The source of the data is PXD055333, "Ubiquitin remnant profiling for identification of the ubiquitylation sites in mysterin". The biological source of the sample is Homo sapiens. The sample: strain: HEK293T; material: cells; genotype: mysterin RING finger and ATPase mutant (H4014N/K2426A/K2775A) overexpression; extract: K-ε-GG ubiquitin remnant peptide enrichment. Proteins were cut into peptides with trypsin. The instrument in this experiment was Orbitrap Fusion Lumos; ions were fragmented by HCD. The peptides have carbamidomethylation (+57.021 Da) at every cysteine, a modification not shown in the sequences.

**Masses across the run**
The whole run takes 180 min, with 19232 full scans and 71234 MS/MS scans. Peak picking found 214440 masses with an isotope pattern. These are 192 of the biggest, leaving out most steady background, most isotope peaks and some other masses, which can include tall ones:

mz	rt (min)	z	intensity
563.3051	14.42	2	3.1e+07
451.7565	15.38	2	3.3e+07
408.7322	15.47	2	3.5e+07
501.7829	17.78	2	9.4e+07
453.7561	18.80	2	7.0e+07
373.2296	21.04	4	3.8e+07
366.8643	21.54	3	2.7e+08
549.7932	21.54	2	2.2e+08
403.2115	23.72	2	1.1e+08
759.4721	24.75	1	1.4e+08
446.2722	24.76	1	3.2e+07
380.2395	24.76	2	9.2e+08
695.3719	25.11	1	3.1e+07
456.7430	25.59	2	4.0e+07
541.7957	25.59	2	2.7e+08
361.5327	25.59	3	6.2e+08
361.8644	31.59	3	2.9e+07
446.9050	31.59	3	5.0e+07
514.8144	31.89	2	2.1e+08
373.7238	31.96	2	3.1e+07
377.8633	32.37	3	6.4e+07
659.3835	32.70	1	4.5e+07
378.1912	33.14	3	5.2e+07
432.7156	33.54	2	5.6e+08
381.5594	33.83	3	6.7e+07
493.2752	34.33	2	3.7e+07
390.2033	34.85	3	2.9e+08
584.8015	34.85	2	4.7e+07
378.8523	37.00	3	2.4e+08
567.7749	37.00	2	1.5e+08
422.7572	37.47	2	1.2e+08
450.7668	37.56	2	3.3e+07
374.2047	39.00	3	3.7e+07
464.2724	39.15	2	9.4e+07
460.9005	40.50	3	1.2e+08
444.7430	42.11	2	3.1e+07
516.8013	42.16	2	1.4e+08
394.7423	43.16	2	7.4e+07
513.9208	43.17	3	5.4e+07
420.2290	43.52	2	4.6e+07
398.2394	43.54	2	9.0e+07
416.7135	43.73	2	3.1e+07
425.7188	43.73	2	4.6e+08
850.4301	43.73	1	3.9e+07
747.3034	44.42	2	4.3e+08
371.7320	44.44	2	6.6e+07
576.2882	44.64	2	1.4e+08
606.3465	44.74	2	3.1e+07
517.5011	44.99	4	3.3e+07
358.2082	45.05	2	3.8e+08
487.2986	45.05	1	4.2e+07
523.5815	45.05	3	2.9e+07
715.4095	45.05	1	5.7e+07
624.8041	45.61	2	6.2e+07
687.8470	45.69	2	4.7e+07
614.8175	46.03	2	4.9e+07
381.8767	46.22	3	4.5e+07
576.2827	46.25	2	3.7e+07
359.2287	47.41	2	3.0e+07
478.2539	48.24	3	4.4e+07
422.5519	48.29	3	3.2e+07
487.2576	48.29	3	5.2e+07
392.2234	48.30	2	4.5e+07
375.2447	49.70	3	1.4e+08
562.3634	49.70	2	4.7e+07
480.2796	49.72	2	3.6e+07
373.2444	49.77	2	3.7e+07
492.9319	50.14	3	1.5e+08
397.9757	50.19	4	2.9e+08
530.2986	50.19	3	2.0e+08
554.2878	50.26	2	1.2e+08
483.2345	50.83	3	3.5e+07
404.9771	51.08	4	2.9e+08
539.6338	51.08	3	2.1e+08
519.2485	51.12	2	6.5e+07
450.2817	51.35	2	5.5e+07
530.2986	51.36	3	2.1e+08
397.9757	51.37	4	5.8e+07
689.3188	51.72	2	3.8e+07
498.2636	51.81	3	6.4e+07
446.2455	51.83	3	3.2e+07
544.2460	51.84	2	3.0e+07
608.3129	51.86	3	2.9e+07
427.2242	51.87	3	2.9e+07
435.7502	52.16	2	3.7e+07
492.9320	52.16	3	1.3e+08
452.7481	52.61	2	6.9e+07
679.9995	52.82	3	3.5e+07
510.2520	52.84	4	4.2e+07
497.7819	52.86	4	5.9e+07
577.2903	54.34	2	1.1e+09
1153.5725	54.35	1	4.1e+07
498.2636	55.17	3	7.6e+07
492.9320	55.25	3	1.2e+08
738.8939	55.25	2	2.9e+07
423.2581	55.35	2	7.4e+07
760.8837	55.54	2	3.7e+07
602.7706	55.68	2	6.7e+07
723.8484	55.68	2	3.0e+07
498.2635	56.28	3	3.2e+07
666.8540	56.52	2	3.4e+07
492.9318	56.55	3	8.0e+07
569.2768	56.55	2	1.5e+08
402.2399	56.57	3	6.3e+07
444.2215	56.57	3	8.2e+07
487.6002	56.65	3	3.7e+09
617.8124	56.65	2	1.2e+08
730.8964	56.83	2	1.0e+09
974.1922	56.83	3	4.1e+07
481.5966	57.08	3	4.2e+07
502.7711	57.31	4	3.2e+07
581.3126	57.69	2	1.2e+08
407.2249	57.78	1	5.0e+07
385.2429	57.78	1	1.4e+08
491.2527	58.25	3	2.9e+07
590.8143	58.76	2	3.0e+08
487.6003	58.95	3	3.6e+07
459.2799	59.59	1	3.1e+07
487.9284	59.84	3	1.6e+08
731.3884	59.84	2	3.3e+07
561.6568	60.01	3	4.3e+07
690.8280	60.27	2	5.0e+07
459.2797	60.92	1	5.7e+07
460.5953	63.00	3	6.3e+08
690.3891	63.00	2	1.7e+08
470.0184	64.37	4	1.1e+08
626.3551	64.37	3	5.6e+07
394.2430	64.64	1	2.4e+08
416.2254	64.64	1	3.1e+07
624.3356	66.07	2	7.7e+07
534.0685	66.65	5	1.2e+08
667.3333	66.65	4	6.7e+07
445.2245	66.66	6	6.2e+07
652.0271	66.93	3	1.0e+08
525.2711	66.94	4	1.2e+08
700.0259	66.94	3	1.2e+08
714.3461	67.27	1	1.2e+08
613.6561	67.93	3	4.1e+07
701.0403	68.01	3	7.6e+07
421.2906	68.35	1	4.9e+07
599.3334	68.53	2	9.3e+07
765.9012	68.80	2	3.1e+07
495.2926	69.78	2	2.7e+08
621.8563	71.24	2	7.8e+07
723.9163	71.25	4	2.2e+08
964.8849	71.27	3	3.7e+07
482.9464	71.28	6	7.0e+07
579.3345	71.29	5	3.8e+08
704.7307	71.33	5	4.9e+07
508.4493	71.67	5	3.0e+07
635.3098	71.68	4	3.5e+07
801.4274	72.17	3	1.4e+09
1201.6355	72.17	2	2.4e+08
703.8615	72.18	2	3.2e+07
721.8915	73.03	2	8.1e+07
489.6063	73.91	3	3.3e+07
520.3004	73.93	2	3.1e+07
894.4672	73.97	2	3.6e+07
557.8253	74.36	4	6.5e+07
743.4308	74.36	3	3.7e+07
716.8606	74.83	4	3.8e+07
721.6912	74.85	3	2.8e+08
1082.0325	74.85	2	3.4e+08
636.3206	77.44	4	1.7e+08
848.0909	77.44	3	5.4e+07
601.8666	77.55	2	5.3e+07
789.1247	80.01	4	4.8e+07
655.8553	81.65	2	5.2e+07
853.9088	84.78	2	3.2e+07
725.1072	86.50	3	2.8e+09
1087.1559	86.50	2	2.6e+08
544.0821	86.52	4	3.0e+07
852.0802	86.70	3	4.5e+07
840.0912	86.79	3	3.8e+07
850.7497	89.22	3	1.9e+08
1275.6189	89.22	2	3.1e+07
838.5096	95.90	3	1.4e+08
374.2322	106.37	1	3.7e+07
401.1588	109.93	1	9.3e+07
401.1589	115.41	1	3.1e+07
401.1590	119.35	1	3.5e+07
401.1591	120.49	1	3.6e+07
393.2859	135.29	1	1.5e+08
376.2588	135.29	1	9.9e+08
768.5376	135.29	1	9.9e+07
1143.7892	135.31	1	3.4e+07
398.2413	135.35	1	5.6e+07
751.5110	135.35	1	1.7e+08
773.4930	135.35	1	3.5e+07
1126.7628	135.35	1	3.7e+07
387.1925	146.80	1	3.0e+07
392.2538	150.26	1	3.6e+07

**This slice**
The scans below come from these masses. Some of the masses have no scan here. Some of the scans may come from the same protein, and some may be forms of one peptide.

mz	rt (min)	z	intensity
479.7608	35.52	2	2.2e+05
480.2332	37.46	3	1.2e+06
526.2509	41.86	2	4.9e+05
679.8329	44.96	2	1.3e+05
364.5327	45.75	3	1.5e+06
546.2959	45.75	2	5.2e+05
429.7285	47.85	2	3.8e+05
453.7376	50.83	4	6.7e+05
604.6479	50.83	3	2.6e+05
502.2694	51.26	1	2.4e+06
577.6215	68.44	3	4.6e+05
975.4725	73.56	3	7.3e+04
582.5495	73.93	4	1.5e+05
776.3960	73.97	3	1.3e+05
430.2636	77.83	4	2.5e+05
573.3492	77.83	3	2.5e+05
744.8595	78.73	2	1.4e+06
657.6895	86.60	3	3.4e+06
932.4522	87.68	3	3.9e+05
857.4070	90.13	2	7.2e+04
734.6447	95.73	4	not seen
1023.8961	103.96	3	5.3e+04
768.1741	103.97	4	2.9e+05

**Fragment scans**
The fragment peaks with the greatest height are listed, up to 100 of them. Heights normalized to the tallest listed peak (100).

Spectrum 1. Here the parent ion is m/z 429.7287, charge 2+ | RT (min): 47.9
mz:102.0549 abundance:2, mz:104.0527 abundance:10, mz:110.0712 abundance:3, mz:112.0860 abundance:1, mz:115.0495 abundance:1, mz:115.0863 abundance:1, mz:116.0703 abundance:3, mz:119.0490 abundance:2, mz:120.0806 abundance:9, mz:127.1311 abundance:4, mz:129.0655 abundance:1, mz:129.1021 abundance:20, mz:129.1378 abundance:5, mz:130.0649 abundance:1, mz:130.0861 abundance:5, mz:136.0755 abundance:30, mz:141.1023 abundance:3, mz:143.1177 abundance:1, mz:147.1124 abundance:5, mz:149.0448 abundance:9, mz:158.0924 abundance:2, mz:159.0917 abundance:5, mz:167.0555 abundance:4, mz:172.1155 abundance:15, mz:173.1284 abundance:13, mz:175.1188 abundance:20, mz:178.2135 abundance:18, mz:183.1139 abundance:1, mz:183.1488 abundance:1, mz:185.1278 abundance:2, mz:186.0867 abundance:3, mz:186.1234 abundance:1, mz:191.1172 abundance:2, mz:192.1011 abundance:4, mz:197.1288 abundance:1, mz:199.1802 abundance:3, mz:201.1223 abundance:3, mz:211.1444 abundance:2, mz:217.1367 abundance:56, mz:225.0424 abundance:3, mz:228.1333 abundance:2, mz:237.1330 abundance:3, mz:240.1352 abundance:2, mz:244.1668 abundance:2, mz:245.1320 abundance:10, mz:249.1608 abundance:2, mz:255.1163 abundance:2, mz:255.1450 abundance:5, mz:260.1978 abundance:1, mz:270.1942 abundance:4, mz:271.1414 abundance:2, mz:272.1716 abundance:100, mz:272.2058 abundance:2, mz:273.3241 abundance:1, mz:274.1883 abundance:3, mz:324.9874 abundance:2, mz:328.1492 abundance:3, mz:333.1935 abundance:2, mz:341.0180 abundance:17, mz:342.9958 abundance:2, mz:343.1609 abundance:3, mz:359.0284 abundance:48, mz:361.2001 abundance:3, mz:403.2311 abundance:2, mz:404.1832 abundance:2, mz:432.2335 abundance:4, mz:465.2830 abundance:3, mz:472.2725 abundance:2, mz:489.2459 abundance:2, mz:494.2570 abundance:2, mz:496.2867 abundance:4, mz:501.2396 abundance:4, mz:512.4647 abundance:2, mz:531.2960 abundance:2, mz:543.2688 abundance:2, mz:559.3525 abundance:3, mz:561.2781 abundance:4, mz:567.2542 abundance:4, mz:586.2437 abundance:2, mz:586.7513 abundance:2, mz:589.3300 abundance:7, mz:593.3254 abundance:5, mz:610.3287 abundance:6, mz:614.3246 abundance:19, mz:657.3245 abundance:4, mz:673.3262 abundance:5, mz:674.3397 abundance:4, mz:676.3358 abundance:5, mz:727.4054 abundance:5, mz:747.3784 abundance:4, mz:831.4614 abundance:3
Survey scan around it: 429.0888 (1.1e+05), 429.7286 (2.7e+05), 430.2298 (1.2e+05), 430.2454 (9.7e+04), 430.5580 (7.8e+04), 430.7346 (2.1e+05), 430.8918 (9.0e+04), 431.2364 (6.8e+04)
Fragment assignments:
ion	m/z
y1 +R	175.12
y2 +P	272.17
y4 +ND	501.24
y5 +I	614.32
y6 +I	727.41
b2 +MI	245.13
y1-NH3	158.09
y2-NH3	255.15
a2	217.14
internal IND	343.16
immonium M	104.05
immonium R-NH3	112.09
Sequence: MIINDPR
Est. probability: 70%
Not ruled out: anything else [30%]
From: Pre-mRNA-processing factor 40 homolog A (PRPF40A, O75400), if the peptide is right

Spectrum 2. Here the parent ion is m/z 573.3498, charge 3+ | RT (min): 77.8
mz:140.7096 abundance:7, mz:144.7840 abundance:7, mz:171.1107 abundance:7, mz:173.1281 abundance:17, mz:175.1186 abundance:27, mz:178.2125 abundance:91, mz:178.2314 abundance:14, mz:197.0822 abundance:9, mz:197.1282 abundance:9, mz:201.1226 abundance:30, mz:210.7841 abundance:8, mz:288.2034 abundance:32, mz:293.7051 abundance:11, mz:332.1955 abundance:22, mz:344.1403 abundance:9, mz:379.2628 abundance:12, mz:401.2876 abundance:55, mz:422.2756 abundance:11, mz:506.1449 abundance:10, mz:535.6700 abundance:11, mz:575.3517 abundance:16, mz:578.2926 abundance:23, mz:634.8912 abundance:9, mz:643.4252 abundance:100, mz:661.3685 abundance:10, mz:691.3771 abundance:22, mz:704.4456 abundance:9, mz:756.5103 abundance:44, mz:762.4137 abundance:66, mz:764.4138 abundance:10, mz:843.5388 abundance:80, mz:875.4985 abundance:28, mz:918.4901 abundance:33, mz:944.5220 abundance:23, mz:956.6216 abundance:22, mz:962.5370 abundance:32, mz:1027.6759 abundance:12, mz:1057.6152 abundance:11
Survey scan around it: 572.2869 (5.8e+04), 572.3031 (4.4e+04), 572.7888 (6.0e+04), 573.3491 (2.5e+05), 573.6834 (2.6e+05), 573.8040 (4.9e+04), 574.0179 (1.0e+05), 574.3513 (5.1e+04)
Fragment assignments:
ion	m/z
y1 +R	175.12
y2 +L	288.20
y3 +L	401.29
y4 +K[GG]	643.43
y5 +I	756.51
y6 +S	843.54
y6^2	422.28
y7 +L	956.62
b5	578.29
b6 +I	691.38
b7 +A	762.41
b8 +L	875.50
b9 +S	962.54
b9-H2O	944.52
a2	171.11
internal LS-CO	173.13
internal LS	201.12
internal PLHEIA	661.37
Sequence: TPLHEIALSIK[GG]LLR
Est. probability: 99%
Not ruled out: -
From: ATP-dependent RNA helicase A (DHX9, Q08211)

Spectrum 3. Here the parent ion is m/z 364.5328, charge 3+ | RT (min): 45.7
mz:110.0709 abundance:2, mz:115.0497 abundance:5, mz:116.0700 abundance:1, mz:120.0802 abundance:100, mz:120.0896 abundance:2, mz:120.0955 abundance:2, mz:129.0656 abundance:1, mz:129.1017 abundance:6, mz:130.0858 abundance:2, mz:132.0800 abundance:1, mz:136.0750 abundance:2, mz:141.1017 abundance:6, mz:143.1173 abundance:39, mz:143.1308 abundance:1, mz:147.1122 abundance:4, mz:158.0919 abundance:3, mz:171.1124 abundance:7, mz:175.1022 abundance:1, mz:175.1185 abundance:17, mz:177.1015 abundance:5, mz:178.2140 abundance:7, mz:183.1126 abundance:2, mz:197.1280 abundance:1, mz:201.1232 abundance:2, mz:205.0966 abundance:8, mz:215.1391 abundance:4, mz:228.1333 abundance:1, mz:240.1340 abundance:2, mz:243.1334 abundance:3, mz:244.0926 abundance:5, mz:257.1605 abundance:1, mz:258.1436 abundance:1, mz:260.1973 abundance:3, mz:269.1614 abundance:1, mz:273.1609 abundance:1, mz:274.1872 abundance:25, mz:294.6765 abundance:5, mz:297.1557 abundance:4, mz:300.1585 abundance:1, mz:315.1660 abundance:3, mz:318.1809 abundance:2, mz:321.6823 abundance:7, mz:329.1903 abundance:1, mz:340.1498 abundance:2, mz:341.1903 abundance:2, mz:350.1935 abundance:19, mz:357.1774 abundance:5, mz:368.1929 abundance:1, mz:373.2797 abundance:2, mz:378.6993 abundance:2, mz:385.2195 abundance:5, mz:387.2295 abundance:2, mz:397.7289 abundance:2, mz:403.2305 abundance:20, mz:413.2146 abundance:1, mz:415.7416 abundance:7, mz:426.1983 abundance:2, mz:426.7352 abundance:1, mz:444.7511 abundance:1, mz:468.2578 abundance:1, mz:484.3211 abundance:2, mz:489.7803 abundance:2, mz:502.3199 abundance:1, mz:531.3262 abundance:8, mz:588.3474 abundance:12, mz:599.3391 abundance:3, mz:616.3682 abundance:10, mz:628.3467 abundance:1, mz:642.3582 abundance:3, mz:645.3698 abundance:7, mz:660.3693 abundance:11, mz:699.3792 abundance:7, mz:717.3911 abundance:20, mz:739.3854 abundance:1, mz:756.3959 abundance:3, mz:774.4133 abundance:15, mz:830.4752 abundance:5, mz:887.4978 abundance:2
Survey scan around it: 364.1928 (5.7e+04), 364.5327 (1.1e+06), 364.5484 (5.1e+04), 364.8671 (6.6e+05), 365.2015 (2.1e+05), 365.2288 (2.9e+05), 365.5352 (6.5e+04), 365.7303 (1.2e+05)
Fragment assignments:
ion	m/z
y1 +R	175.12
y2 +V	274.19
y3 +E	403.23
y4 +K[GG]	645.37
y5 +E	774.41
y6 +I	887.50
b2 +FG	205.10
b3 +I	318.18
y1-NH3	158.09
y2-NH3	257.16
y3-H2O	385.22
y4-NH3	628.35
y5-H2O	756.40
y5-H2O^2	378.70
a2	177.10
internal GI-CO	143.12
internal GI	171.11
internal IE-CO	215.14
internal IE	243.13
immonium F	120.08
Sequence: FGIEK[GG]EVR
Est. probability: 99%
Not ruled out: -
From: Hepatocyte growth factor-regulated tyrosine kinase substrate (HGS, O14964)

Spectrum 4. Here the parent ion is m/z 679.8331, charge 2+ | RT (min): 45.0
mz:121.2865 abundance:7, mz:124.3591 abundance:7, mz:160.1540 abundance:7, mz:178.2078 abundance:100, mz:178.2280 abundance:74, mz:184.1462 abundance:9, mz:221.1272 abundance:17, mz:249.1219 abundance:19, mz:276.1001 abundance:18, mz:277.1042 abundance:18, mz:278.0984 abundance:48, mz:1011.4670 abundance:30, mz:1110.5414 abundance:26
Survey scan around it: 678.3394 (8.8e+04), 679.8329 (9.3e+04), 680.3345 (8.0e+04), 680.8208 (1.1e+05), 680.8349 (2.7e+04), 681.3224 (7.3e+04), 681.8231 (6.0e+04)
Fragment assignments:
ion	m/z
y7	1011.47
y8 +V	1110.54
b2 +FT	249.12
a2	221.13
Sequence: FTVDEK[GG]NYTK
Est. probability: 55%
Not ruled out: FTVDEKNYTK[GG] [5%]; anything else [40%]
Same sequence; the site is what is uncertain.
From: Acireductone dioxygenase (ADI1, Q9BV57), if the peptide is right

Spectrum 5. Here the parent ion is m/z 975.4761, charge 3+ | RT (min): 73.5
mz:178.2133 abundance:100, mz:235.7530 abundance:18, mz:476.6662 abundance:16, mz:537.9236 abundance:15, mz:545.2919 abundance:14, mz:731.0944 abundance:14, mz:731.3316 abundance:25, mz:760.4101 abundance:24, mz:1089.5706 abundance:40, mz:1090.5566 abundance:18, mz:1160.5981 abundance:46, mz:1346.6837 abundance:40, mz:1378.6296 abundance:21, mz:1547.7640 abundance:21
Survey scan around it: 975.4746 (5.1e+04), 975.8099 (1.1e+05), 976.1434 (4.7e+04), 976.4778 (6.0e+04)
Fragment assignments:
ion	m/z
y6	760.41
y8 +SK[GG]	1089.57
y8^2	545.29
y9 +A	1160.60
y10 +W	1346.68
b12	1378.63
b13-H2O^2	731.33
Sequence: LFTAHNNMTNYATVWASK[GG]TNLEQR
Est. probability: 60%
Not ruled out: anything else [40%]
From: ATP-dependent RNA helicase A (DHX9, Q08211), if the peptide is right

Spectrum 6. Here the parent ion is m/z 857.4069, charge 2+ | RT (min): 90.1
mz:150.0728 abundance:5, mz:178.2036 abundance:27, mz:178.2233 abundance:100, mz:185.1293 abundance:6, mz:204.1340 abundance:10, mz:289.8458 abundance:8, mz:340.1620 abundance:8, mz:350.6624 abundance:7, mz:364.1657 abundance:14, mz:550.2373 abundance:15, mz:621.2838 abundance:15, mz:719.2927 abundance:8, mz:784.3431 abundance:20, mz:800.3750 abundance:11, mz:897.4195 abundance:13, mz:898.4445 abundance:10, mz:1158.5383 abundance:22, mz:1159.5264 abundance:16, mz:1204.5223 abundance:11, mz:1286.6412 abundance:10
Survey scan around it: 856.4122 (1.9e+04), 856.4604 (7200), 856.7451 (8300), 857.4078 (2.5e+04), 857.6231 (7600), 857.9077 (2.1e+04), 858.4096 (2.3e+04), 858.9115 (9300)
Fragment assignments:
ion	m/z
y2 +GK	204.13
y3 +C	364.17
y4 +W	550.24
y5 +A	621.28
y6 +Y	784.34
y7 +L	897.42
y9 +NF	1158.54
Sequence: [Acetyl]-GDVK[GG]NFLYAWCGK
Est. probability: 99%
Not ruled out: -
From: ATP-dependent RNA helicase A (DHX9, Q08211)

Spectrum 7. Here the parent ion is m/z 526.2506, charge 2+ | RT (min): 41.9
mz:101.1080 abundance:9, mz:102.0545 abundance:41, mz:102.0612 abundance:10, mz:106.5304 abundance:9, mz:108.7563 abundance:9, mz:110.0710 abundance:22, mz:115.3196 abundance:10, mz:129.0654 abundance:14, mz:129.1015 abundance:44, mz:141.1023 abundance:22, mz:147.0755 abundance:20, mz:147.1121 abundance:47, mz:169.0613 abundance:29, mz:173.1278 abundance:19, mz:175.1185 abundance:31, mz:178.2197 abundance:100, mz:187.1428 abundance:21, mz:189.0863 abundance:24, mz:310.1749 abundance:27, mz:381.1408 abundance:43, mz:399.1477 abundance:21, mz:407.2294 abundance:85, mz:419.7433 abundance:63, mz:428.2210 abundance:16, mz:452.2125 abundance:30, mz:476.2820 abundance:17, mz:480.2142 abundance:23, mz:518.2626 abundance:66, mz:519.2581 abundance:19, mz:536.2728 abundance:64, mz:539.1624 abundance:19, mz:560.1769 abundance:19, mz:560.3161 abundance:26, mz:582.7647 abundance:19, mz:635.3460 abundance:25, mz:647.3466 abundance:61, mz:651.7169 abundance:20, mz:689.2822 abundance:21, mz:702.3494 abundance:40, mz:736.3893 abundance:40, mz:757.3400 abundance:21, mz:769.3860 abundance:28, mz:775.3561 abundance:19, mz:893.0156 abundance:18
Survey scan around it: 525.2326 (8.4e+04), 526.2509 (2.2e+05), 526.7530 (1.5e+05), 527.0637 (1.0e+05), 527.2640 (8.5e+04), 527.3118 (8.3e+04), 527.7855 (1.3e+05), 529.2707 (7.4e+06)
Fragment assignments:
ion	m/z
y1 +K	147.11
y2 +Y	310.17
y3 +P	407.23
y4 +E	536.27
y5 +V	635.35
y6 +T	736.39
y1-H2O	129.10
y4-H2O	518.26
b2-H2O	169.06
b4-H2O	399.15
a1	102.05
immonium K	101.11
Sequence: EGETVEPYK
Est. probability: 99%
Not ruled out: -
From: ATP-dependent RNA helicase A (DHX9, Q08211)

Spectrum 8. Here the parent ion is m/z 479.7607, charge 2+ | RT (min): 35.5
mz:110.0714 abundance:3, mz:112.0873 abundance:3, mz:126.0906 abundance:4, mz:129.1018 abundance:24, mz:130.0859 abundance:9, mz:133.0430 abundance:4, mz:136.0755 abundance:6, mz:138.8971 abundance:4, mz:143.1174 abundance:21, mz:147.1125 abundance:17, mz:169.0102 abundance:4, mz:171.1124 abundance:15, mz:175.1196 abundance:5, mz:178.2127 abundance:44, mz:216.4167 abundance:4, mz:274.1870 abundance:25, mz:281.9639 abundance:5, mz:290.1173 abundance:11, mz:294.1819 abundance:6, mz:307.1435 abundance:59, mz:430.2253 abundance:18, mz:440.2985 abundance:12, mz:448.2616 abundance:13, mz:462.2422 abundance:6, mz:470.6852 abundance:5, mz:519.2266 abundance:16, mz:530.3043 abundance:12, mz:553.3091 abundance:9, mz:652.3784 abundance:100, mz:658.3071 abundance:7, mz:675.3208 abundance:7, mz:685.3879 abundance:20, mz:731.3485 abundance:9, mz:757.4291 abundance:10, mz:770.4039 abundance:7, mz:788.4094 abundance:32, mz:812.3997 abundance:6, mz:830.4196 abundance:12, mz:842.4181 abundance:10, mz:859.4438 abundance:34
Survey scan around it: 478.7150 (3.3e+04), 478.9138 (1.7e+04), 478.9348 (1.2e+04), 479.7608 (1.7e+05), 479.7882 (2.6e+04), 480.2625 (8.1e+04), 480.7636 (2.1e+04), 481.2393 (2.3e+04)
Fragment assignments: -
Sequence: no confident match

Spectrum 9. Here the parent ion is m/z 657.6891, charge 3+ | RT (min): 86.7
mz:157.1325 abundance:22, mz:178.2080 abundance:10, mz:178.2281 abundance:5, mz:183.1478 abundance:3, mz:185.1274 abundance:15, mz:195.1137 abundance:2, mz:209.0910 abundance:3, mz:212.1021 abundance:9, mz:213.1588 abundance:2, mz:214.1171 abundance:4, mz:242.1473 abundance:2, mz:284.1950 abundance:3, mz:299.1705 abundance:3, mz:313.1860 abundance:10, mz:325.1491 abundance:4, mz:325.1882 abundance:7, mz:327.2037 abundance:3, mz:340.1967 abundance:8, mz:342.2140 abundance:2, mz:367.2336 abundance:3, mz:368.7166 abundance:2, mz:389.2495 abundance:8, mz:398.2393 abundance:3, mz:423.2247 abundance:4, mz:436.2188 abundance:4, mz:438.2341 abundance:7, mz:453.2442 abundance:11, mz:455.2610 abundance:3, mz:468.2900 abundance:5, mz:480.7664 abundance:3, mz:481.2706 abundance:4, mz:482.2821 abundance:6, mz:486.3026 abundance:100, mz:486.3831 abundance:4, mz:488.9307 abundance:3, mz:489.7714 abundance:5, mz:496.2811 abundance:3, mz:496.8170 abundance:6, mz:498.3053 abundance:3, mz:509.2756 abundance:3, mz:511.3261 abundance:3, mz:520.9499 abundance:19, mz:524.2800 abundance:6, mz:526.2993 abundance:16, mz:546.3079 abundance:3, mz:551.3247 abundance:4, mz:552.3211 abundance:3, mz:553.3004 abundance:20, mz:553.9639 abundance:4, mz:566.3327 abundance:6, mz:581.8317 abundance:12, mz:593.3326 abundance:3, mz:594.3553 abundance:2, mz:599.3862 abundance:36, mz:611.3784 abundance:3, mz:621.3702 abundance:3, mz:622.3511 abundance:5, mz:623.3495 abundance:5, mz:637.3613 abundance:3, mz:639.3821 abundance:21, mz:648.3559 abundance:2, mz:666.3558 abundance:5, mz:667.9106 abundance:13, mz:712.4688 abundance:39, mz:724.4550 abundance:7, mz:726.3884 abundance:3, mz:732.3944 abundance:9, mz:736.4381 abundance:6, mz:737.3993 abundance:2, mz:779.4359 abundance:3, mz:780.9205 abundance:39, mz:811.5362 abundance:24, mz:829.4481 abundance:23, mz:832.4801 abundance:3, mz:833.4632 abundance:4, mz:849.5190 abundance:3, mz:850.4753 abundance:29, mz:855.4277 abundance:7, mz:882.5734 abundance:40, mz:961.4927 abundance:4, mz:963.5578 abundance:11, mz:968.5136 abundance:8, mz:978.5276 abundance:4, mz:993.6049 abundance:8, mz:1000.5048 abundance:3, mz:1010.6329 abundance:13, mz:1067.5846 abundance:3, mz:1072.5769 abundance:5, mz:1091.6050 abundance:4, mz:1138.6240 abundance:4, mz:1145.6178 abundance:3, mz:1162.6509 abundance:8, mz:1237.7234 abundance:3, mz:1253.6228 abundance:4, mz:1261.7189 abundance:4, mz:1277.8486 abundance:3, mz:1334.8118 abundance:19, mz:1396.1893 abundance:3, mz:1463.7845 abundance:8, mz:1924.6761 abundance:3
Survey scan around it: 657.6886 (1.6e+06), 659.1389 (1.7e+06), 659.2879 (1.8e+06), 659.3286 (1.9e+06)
Fragment assignments:
ion	m/z
y3 +TLR	389.25
y6 +AEH	726.39
y7 +E	855.43
y8 +I	968.51
y9 +V	1067.58
y10 +A	1138.62
y13 +PLD	1463.78
y13^2	732.39
y14^2 +P	780.92
y15^2 +P	829.45
y15^3	553.30
b2 +AI	185.13
y4-NH3	509.28
a2	157.13
Sequence: AIEPPPLDAVIEAEHTLR
Est. probability: 99%
Not ruled out: -
From: ATP-dependent RNA helicase A (DHX9, Q08211)

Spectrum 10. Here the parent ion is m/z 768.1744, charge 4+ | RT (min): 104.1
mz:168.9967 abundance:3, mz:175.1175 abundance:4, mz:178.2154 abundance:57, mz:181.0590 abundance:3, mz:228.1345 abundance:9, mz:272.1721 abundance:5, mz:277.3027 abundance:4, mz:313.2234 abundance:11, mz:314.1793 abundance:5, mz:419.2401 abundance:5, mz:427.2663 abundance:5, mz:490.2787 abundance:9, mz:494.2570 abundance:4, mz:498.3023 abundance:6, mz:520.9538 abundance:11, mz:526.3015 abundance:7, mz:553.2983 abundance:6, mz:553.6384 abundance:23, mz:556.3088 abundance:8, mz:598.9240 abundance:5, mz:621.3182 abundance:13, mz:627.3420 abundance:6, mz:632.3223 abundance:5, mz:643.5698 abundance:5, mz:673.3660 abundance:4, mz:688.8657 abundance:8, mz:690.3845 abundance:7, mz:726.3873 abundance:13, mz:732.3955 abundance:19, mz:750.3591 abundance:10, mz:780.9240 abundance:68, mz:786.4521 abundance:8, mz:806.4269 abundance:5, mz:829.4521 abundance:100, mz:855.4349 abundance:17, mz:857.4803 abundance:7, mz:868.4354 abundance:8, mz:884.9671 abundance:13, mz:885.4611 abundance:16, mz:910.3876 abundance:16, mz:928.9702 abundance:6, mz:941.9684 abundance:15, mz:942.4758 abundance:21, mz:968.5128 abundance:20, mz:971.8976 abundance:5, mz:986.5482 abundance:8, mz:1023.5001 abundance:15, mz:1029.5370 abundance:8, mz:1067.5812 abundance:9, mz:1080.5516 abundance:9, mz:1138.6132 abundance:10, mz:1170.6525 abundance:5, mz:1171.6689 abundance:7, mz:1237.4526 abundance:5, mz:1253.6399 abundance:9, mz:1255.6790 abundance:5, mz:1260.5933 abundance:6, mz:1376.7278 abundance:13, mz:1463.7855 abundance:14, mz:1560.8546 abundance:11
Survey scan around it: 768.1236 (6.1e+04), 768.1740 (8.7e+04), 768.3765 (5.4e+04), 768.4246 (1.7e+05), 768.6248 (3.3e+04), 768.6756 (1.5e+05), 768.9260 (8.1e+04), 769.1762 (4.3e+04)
Compared with scan 9, this peptide measures about 1098.62 Da heavier. Shared peaks include scan 9's y8, y9, y10, y13, y13^2, y14^2, y15^2 and y15^3.
Fragment assignments:
ion	m/z
y1 +R	175.12
y6	726.39
y7 +E	855.43
y8 +I	968.51
y9 +V	1067.58
y10 +A	1138.61
y11 +D	1253.64
y13 +PL	1463.79
y13^2	732.40
y14 +P	1560.85
y14^2	780.92
y14^3	520.95
y15^2 +P	829.45
y15^3	553.30
b3 +LGG	228.13
b6 +IGQ	526.30
b7 +F	673.37
b8 +L	786.45
b9 +A	857.48
b11 +K[GG]A	1170.65
y16-H2O^2	884.97
y16-NH3^2	885.46
a6	498.30
internal AK[GG]	314.18
internal LAK[GG]	427.27
internal PPLDA	494.26
internal K[GG]AIE	556.31
Sequence: LGGIGQFLAK[GG]AIEPPPLDAVIEAEHTLR
Est. probability: 99%
Not ruled out: -
From: ATP-dependent RNA helicase A (DHX9, Q08211)

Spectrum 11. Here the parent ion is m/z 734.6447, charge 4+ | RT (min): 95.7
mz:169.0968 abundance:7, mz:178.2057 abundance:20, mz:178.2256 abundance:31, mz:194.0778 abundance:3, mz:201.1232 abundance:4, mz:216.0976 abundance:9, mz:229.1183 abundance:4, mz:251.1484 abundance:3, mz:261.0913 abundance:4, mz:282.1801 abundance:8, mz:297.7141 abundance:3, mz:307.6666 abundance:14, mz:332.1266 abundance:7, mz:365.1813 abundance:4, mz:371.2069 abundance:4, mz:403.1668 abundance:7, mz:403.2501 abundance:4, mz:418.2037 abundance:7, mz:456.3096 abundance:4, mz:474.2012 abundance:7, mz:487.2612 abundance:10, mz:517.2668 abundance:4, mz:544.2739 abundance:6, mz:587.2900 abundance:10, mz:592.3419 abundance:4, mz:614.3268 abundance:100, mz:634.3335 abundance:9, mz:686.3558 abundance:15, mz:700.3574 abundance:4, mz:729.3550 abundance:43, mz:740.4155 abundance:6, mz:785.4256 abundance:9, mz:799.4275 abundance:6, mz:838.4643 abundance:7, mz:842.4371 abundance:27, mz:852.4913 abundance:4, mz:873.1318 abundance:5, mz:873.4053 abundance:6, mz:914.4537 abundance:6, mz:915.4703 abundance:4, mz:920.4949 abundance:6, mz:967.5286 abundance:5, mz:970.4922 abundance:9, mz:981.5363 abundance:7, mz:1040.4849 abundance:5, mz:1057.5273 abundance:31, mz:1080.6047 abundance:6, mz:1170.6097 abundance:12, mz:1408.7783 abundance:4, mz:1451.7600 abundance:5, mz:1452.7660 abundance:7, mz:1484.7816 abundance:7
Fragment assignments:
ion	m/z
y3 +NER	418.20
y4 +V	517.27
y5 +P	614.33
y5^2	307.67
y6 +D	729.36
y6^2	365.18
y7 +L	842.44
y8 +Q	970.49
y9 +S	1057.53
y10 +I	1170.61
b4	403.17
b5 +A	474.20
b6 +L	587.29
b7 +V	686.36
b8 +V	785.43
b9 +E	914.45
b13	1484.78
y9-NH3	1040.48
internal PA	169.10
internal VT	201.12
internal SQ	216.10
internal VE	229.12
internal ME	261.09
internal PAI	282.18
internal AME	332.13
internal K[GG]Q	371.21
Sequence: AAMEALVVEVTK[GG]QPAIISQLDPVNER
Est. probability: 99%
Not ruled out: -
From: ATP-dependent RNA helicase A (DHX9, Q08211)

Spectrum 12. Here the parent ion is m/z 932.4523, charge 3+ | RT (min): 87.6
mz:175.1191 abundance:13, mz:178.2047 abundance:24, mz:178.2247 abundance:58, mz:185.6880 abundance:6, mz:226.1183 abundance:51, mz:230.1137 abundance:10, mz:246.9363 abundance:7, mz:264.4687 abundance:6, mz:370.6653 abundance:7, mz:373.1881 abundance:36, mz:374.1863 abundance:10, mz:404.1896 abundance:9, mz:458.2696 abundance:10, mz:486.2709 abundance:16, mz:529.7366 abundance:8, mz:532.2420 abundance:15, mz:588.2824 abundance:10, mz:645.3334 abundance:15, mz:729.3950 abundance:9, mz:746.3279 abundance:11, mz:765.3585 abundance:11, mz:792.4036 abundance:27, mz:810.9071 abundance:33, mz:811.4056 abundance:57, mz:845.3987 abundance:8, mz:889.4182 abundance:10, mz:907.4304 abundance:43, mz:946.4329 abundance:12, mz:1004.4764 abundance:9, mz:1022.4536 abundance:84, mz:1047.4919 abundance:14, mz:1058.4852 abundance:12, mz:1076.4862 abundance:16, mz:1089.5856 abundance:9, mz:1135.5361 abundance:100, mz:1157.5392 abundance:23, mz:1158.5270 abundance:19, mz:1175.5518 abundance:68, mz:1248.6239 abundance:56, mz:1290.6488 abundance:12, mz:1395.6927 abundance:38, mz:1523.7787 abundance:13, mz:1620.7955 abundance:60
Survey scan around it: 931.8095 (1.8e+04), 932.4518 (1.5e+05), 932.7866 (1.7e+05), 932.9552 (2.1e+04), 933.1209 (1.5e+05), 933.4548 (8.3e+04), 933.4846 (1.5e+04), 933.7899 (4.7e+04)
Fragment assignments:
ion	m/z
y1 +R	175.12
y3 +ND	404.19
y5 +IQ	645.33
y6 +F	792.40
y7 +D	907.43
y8 +D	1022.45
y9 +L	1135.54
y10 +I	1248.62
y11 +F	1395.69
y13 +PQ	1620.80
y13^2	810.91
b3 +GAT	230.11
b7	746.33
b10 +TTQ	1076.49
b11 +V	1175.55
b11^2	588.28
y7-H2O	889.42
b10-H2O^2	529.74
b11-H2O	1157.54
b11-NH3	1158.53
b14-H2O^2	765.36
internal PQ	226.12
internal PQF	373.19
internal PQFI	486.27
y13^2 M+1	811.41
Sequence: GATGCGK[GG]TTQVPQFILDDFIQNDR
Est. probability: 99%
Not ruled out: -
From: ATP-dependent RNA helicase A (DHX9, Q08211)

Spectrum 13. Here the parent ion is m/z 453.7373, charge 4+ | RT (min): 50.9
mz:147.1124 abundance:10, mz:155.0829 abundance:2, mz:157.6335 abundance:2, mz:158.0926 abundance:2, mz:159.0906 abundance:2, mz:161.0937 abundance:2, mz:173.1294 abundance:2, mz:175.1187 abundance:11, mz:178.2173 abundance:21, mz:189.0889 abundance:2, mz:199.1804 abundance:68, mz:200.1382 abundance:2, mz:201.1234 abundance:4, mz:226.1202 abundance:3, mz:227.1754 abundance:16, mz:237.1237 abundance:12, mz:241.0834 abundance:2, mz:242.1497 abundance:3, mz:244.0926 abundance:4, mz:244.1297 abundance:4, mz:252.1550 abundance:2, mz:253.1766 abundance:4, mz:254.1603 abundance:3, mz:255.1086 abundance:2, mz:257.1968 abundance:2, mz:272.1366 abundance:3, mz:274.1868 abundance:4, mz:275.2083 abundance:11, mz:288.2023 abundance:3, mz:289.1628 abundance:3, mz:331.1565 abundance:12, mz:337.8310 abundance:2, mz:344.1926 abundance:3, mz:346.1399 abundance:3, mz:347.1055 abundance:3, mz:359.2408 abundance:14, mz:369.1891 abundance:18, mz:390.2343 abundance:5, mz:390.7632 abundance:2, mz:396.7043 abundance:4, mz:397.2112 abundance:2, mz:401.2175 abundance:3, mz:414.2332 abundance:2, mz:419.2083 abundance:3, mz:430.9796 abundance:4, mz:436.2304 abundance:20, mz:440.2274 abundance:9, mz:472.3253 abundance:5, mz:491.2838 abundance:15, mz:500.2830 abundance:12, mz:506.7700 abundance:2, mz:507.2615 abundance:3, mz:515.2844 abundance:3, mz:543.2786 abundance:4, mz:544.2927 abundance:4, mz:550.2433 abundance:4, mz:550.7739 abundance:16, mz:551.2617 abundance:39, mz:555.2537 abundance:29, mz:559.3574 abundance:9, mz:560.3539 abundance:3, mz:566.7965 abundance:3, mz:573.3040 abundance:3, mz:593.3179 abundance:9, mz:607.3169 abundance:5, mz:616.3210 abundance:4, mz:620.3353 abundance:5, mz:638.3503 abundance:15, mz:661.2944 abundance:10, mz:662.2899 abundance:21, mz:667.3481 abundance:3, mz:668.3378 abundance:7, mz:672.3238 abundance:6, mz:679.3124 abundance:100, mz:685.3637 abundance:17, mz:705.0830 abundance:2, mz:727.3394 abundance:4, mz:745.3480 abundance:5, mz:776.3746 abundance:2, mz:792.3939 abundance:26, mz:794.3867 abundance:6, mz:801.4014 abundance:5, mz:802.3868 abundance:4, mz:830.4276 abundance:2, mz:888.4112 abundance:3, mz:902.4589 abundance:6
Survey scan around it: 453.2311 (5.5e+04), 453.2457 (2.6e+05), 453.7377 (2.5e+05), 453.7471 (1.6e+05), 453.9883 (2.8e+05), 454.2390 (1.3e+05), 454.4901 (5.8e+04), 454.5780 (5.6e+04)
Fragment assignments:
ion	m/z
y1 +K	147.11
y2 +K	275.21
y3 +D	390.23
y4 +T	491.28
y5 +F	638.35
y6 +Y	801.40
y6^2	401.22
y7 +T	902.46
b2 +RP	254.16
b3 +D	369.19
b4 +A	440.23
b5 +D	555.25
b6 +L	668.34
y2-H2O	257.20
y5-H2O	620.34
Sequence: RPDADLK[GG]TYFTDKK
Est. probability: 99%
Not ruled out: -
From: Calnexin (CANX, P27824)

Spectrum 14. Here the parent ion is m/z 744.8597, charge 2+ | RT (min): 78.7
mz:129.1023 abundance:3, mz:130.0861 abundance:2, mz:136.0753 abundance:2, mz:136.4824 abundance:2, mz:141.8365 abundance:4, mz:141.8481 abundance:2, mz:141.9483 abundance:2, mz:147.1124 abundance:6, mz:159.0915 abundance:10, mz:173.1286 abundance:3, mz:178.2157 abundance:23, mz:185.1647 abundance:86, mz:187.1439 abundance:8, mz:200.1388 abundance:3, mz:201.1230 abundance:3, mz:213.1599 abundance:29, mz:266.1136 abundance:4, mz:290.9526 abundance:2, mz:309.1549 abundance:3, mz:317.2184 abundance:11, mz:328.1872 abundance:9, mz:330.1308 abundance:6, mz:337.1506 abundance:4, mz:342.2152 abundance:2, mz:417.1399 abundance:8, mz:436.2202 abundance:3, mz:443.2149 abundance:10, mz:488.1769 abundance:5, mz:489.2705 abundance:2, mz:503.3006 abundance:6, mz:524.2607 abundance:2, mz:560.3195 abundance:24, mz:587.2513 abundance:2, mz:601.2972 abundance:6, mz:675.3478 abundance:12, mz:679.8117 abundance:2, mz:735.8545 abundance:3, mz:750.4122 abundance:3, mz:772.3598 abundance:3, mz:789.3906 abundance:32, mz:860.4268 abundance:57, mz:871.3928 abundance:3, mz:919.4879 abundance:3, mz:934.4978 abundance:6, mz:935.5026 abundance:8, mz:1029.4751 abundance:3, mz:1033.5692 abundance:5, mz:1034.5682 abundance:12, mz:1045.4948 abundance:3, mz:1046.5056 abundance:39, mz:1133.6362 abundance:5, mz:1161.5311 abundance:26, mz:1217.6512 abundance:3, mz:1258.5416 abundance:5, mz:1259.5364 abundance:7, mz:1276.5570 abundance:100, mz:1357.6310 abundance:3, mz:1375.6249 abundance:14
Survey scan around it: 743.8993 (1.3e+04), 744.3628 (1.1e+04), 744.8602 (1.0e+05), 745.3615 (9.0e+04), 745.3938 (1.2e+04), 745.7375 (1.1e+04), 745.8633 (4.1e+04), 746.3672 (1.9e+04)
Fragment assignments:
ion	m/z
y1 +K	147.11
y3 +GL	317.22
y4 +W	503.30
y5 +G	560.32
y6 +D	675.35
y7 +N	789.39
y8 +A	860.43
y9 +W	1046.51
y10 +D	1161.53
y11 +D	1276.56
y12 +V	1375.62
b2 +IV	213.16
b3 +D	328.19
b4 +D	443.21
y1-H2O	129.10
y1-NH3	130.09
y7-NH3	772.36
y9-NH3	1029.48
y11-H2O	1258.54
y11-NH3	1259.54
y12-H2O	1357.63
y12-NH3^2	679.81
a2	185.16
prec-H2O^2	735.85
internal VDD	330.13
internal DDW	417.14
internal DDWA	488.18
immonium W	159.09
Sequence: IVDDWANDGWGLK
Est. probability: 99%
Not ruled out: -
From: Calnexin (CANX, P27824)

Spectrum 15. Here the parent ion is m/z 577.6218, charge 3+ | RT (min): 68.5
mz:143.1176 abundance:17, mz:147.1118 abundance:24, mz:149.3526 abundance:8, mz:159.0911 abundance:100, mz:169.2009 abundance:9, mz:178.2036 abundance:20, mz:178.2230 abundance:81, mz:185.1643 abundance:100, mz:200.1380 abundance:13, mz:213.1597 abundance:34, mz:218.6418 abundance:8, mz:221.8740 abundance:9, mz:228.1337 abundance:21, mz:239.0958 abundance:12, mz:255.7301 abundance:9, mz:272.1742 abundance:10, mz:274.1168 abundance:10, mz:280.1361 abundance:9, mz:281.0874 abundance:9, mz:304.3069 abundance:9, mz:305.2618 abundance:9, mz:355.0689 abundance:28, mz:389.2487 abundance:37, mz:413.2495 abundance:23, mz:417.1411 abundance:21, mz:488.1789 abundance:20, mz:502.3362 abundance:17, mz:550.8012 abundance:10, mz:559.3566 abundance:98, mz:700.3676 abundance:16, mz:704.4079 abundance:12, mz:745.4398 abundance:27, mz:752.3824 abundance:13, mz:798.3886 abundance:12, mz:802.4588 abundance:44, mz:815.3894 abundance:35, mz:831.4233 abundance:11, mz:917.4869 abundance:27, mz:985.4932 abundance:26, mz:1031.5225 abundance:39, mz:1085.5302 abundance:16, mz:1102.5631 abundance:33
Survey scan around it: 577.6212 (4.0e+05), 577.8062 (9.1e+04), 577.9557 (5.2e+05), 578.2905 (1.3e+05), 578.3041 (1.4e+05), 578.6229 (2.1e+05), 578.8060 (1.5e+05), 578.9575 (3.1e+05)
Against scan 14, this peptide measures about 242.14 Da heavier. The peaks in common include scan 14's b2 and y1. Moved by the same mass: that scan's y3 to 559.36 (y4 here), y4 to 745.44 (y5 here), y5 to 802.46 (y6 here), y6 to 917.49 (y7 here), y7 to 1031.52 (y8 here).
Fragment assignments:
ion	m/z
y1 +K	147.11
y2 +K[GG]	389.25
y3 +L	502.34
y4 +G	559.36
y5 +W	745.44
y6 +G	802.46
y7 +D	917.49
y8 +N	1031.52
y9 +A	1102.56
b2 +IV	213.16
y9-NH3	1085.53
a2	185.16
internal GLK[GG]	413.25
internal DDW	417.14
internal DDWA	488.18
immonium W	159.09
Sequence: IVDDWANDGWGLK[GG]K
Est. probability: 98%
Not ruled out: -
From: Calnexin (CANX, P27824)

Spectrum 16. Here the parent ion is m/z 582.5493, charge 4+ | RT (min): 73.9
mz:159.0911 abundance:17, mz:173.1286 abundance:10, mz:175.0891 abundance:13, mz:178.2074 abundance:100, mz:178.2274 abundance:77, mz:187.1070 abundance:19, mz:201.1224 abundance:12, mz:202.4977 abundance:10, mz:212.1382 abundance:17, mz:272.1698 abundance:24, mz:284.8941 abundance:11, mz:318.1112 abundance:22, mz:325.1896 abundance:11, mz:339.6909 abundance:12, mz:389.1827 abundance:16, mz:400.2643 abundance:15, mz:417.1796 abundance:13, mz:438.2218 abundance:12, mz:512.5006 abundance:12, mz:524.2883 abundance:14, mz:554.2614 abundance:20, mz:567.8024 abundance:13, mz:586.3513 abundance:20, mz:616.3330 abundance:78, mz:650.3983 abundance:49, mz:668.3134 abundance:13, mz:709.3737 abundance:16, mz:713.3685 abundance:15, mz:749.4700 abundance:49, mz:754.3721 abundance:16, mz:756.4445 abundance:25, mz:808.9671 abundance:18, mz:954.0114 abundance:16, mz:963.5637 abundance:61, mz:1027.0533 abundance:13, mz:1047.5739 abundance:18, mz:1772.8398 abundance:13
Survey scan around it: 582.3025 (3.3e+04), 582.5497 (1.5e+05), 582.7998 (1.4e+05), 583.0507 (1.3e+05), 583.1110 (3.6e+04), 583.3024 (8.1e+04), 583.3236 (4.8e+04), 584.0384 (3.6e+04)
Fragment assignments:
ion	m/z
y2 +PR	272.17
y3 +K	400.26
y4 +W	586.35
y6 +GI	756.44
y8 +YQ	1047.57
y8^2	524.29
y9^2 +S	567.80
y10^2 +P	616.33
b5	754.37
internal PPMID	554.26
immonium W	159.09
Sequence: WK[GG]PPMIDNPSYQGIWKPR
Est. probability: 90%
Not ruled out: -
From: Calnexin (CANX, P27824)

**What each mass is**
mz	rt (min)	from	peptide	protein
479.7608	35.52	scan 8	unknown	-
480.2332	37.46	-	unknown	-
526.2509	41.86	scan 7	EGETVEPYK	DHX9
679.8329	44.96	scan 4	FTVDEK[GG]NYTK (uncertain)	ADI1, if the peptide is right
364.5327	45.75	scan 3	FGIEK[GG]EVR	HGS
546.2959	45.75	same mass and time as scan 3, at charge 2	FGIEK[GG]EVR	HGS
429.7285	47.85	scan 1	MIINDPR (uncertain)	PRPF40A, if the peptide is right
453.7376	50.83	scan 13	RPDADLK[GG]TYFTDKK	CANX
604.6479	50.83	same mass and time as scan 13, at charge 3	RPDADLK[GG]TYFTDKK	CANX
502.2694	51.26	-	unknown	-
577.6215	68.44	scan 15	IVDDWANDGWGLK[GG]K	CANX
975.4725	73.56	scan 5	LFTAHNNMTNYATVWASK[GG]TNLEQR (uncertain)	DHX9, if the peptide is right
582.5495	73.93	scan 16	WK[GG]PPMIDNPSYQGIWKPR	CANX
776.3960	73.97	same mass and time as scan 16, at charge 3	WK[GG]PPMIDNPSYQGIWKPR	CANX
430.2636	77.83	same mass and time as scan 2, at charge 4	TPLHEIALSIK[GG]LLR	DHX9
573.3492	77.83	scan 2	TPLHEIALSIK[GG]LLR	DHX9
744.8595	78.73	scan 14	IVDDWANDGWGLK	CANX
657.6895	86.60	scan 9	AIEPPPLDAVIEAEHTLR	DHX9
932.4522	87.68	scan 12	GATGCGK[GG]TTQVPQFILDDFIQNDR	DHX9
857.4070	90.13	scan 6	[Acetyl]-GDVK[GG]NFLYAWCGK	DHX9
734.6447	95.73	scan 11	AAMEALVVEVTK[GG]QPAIISQLDPVNER	DHX9
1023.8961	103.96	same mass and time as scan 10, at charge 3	LGGIGQFLAK[GG]AIEPPPLDAVIEAEHTLR	DHX9
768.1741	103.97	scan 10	LGGIGQFLAK[GG]AIEPPPLDAVIEAEHTLR	DHX9

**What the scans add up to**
- Scans 2, 6, 7, 9, 10, 11 and 12: 7 peptides of ATP-dependent RNA helicase A (DHX9, Q08211). These scans cover residues 2-14, 267-275, 411-434, 796-837 and 1105-1130 of its 1270 residues. Scan 5 may belong here too.
- Scans 13, 14, 15 and 16: 4 peptides of Calnexin (CANX, P27824). These scans cover residues 221-234, 383-400 and 446-459 of its 592 residues.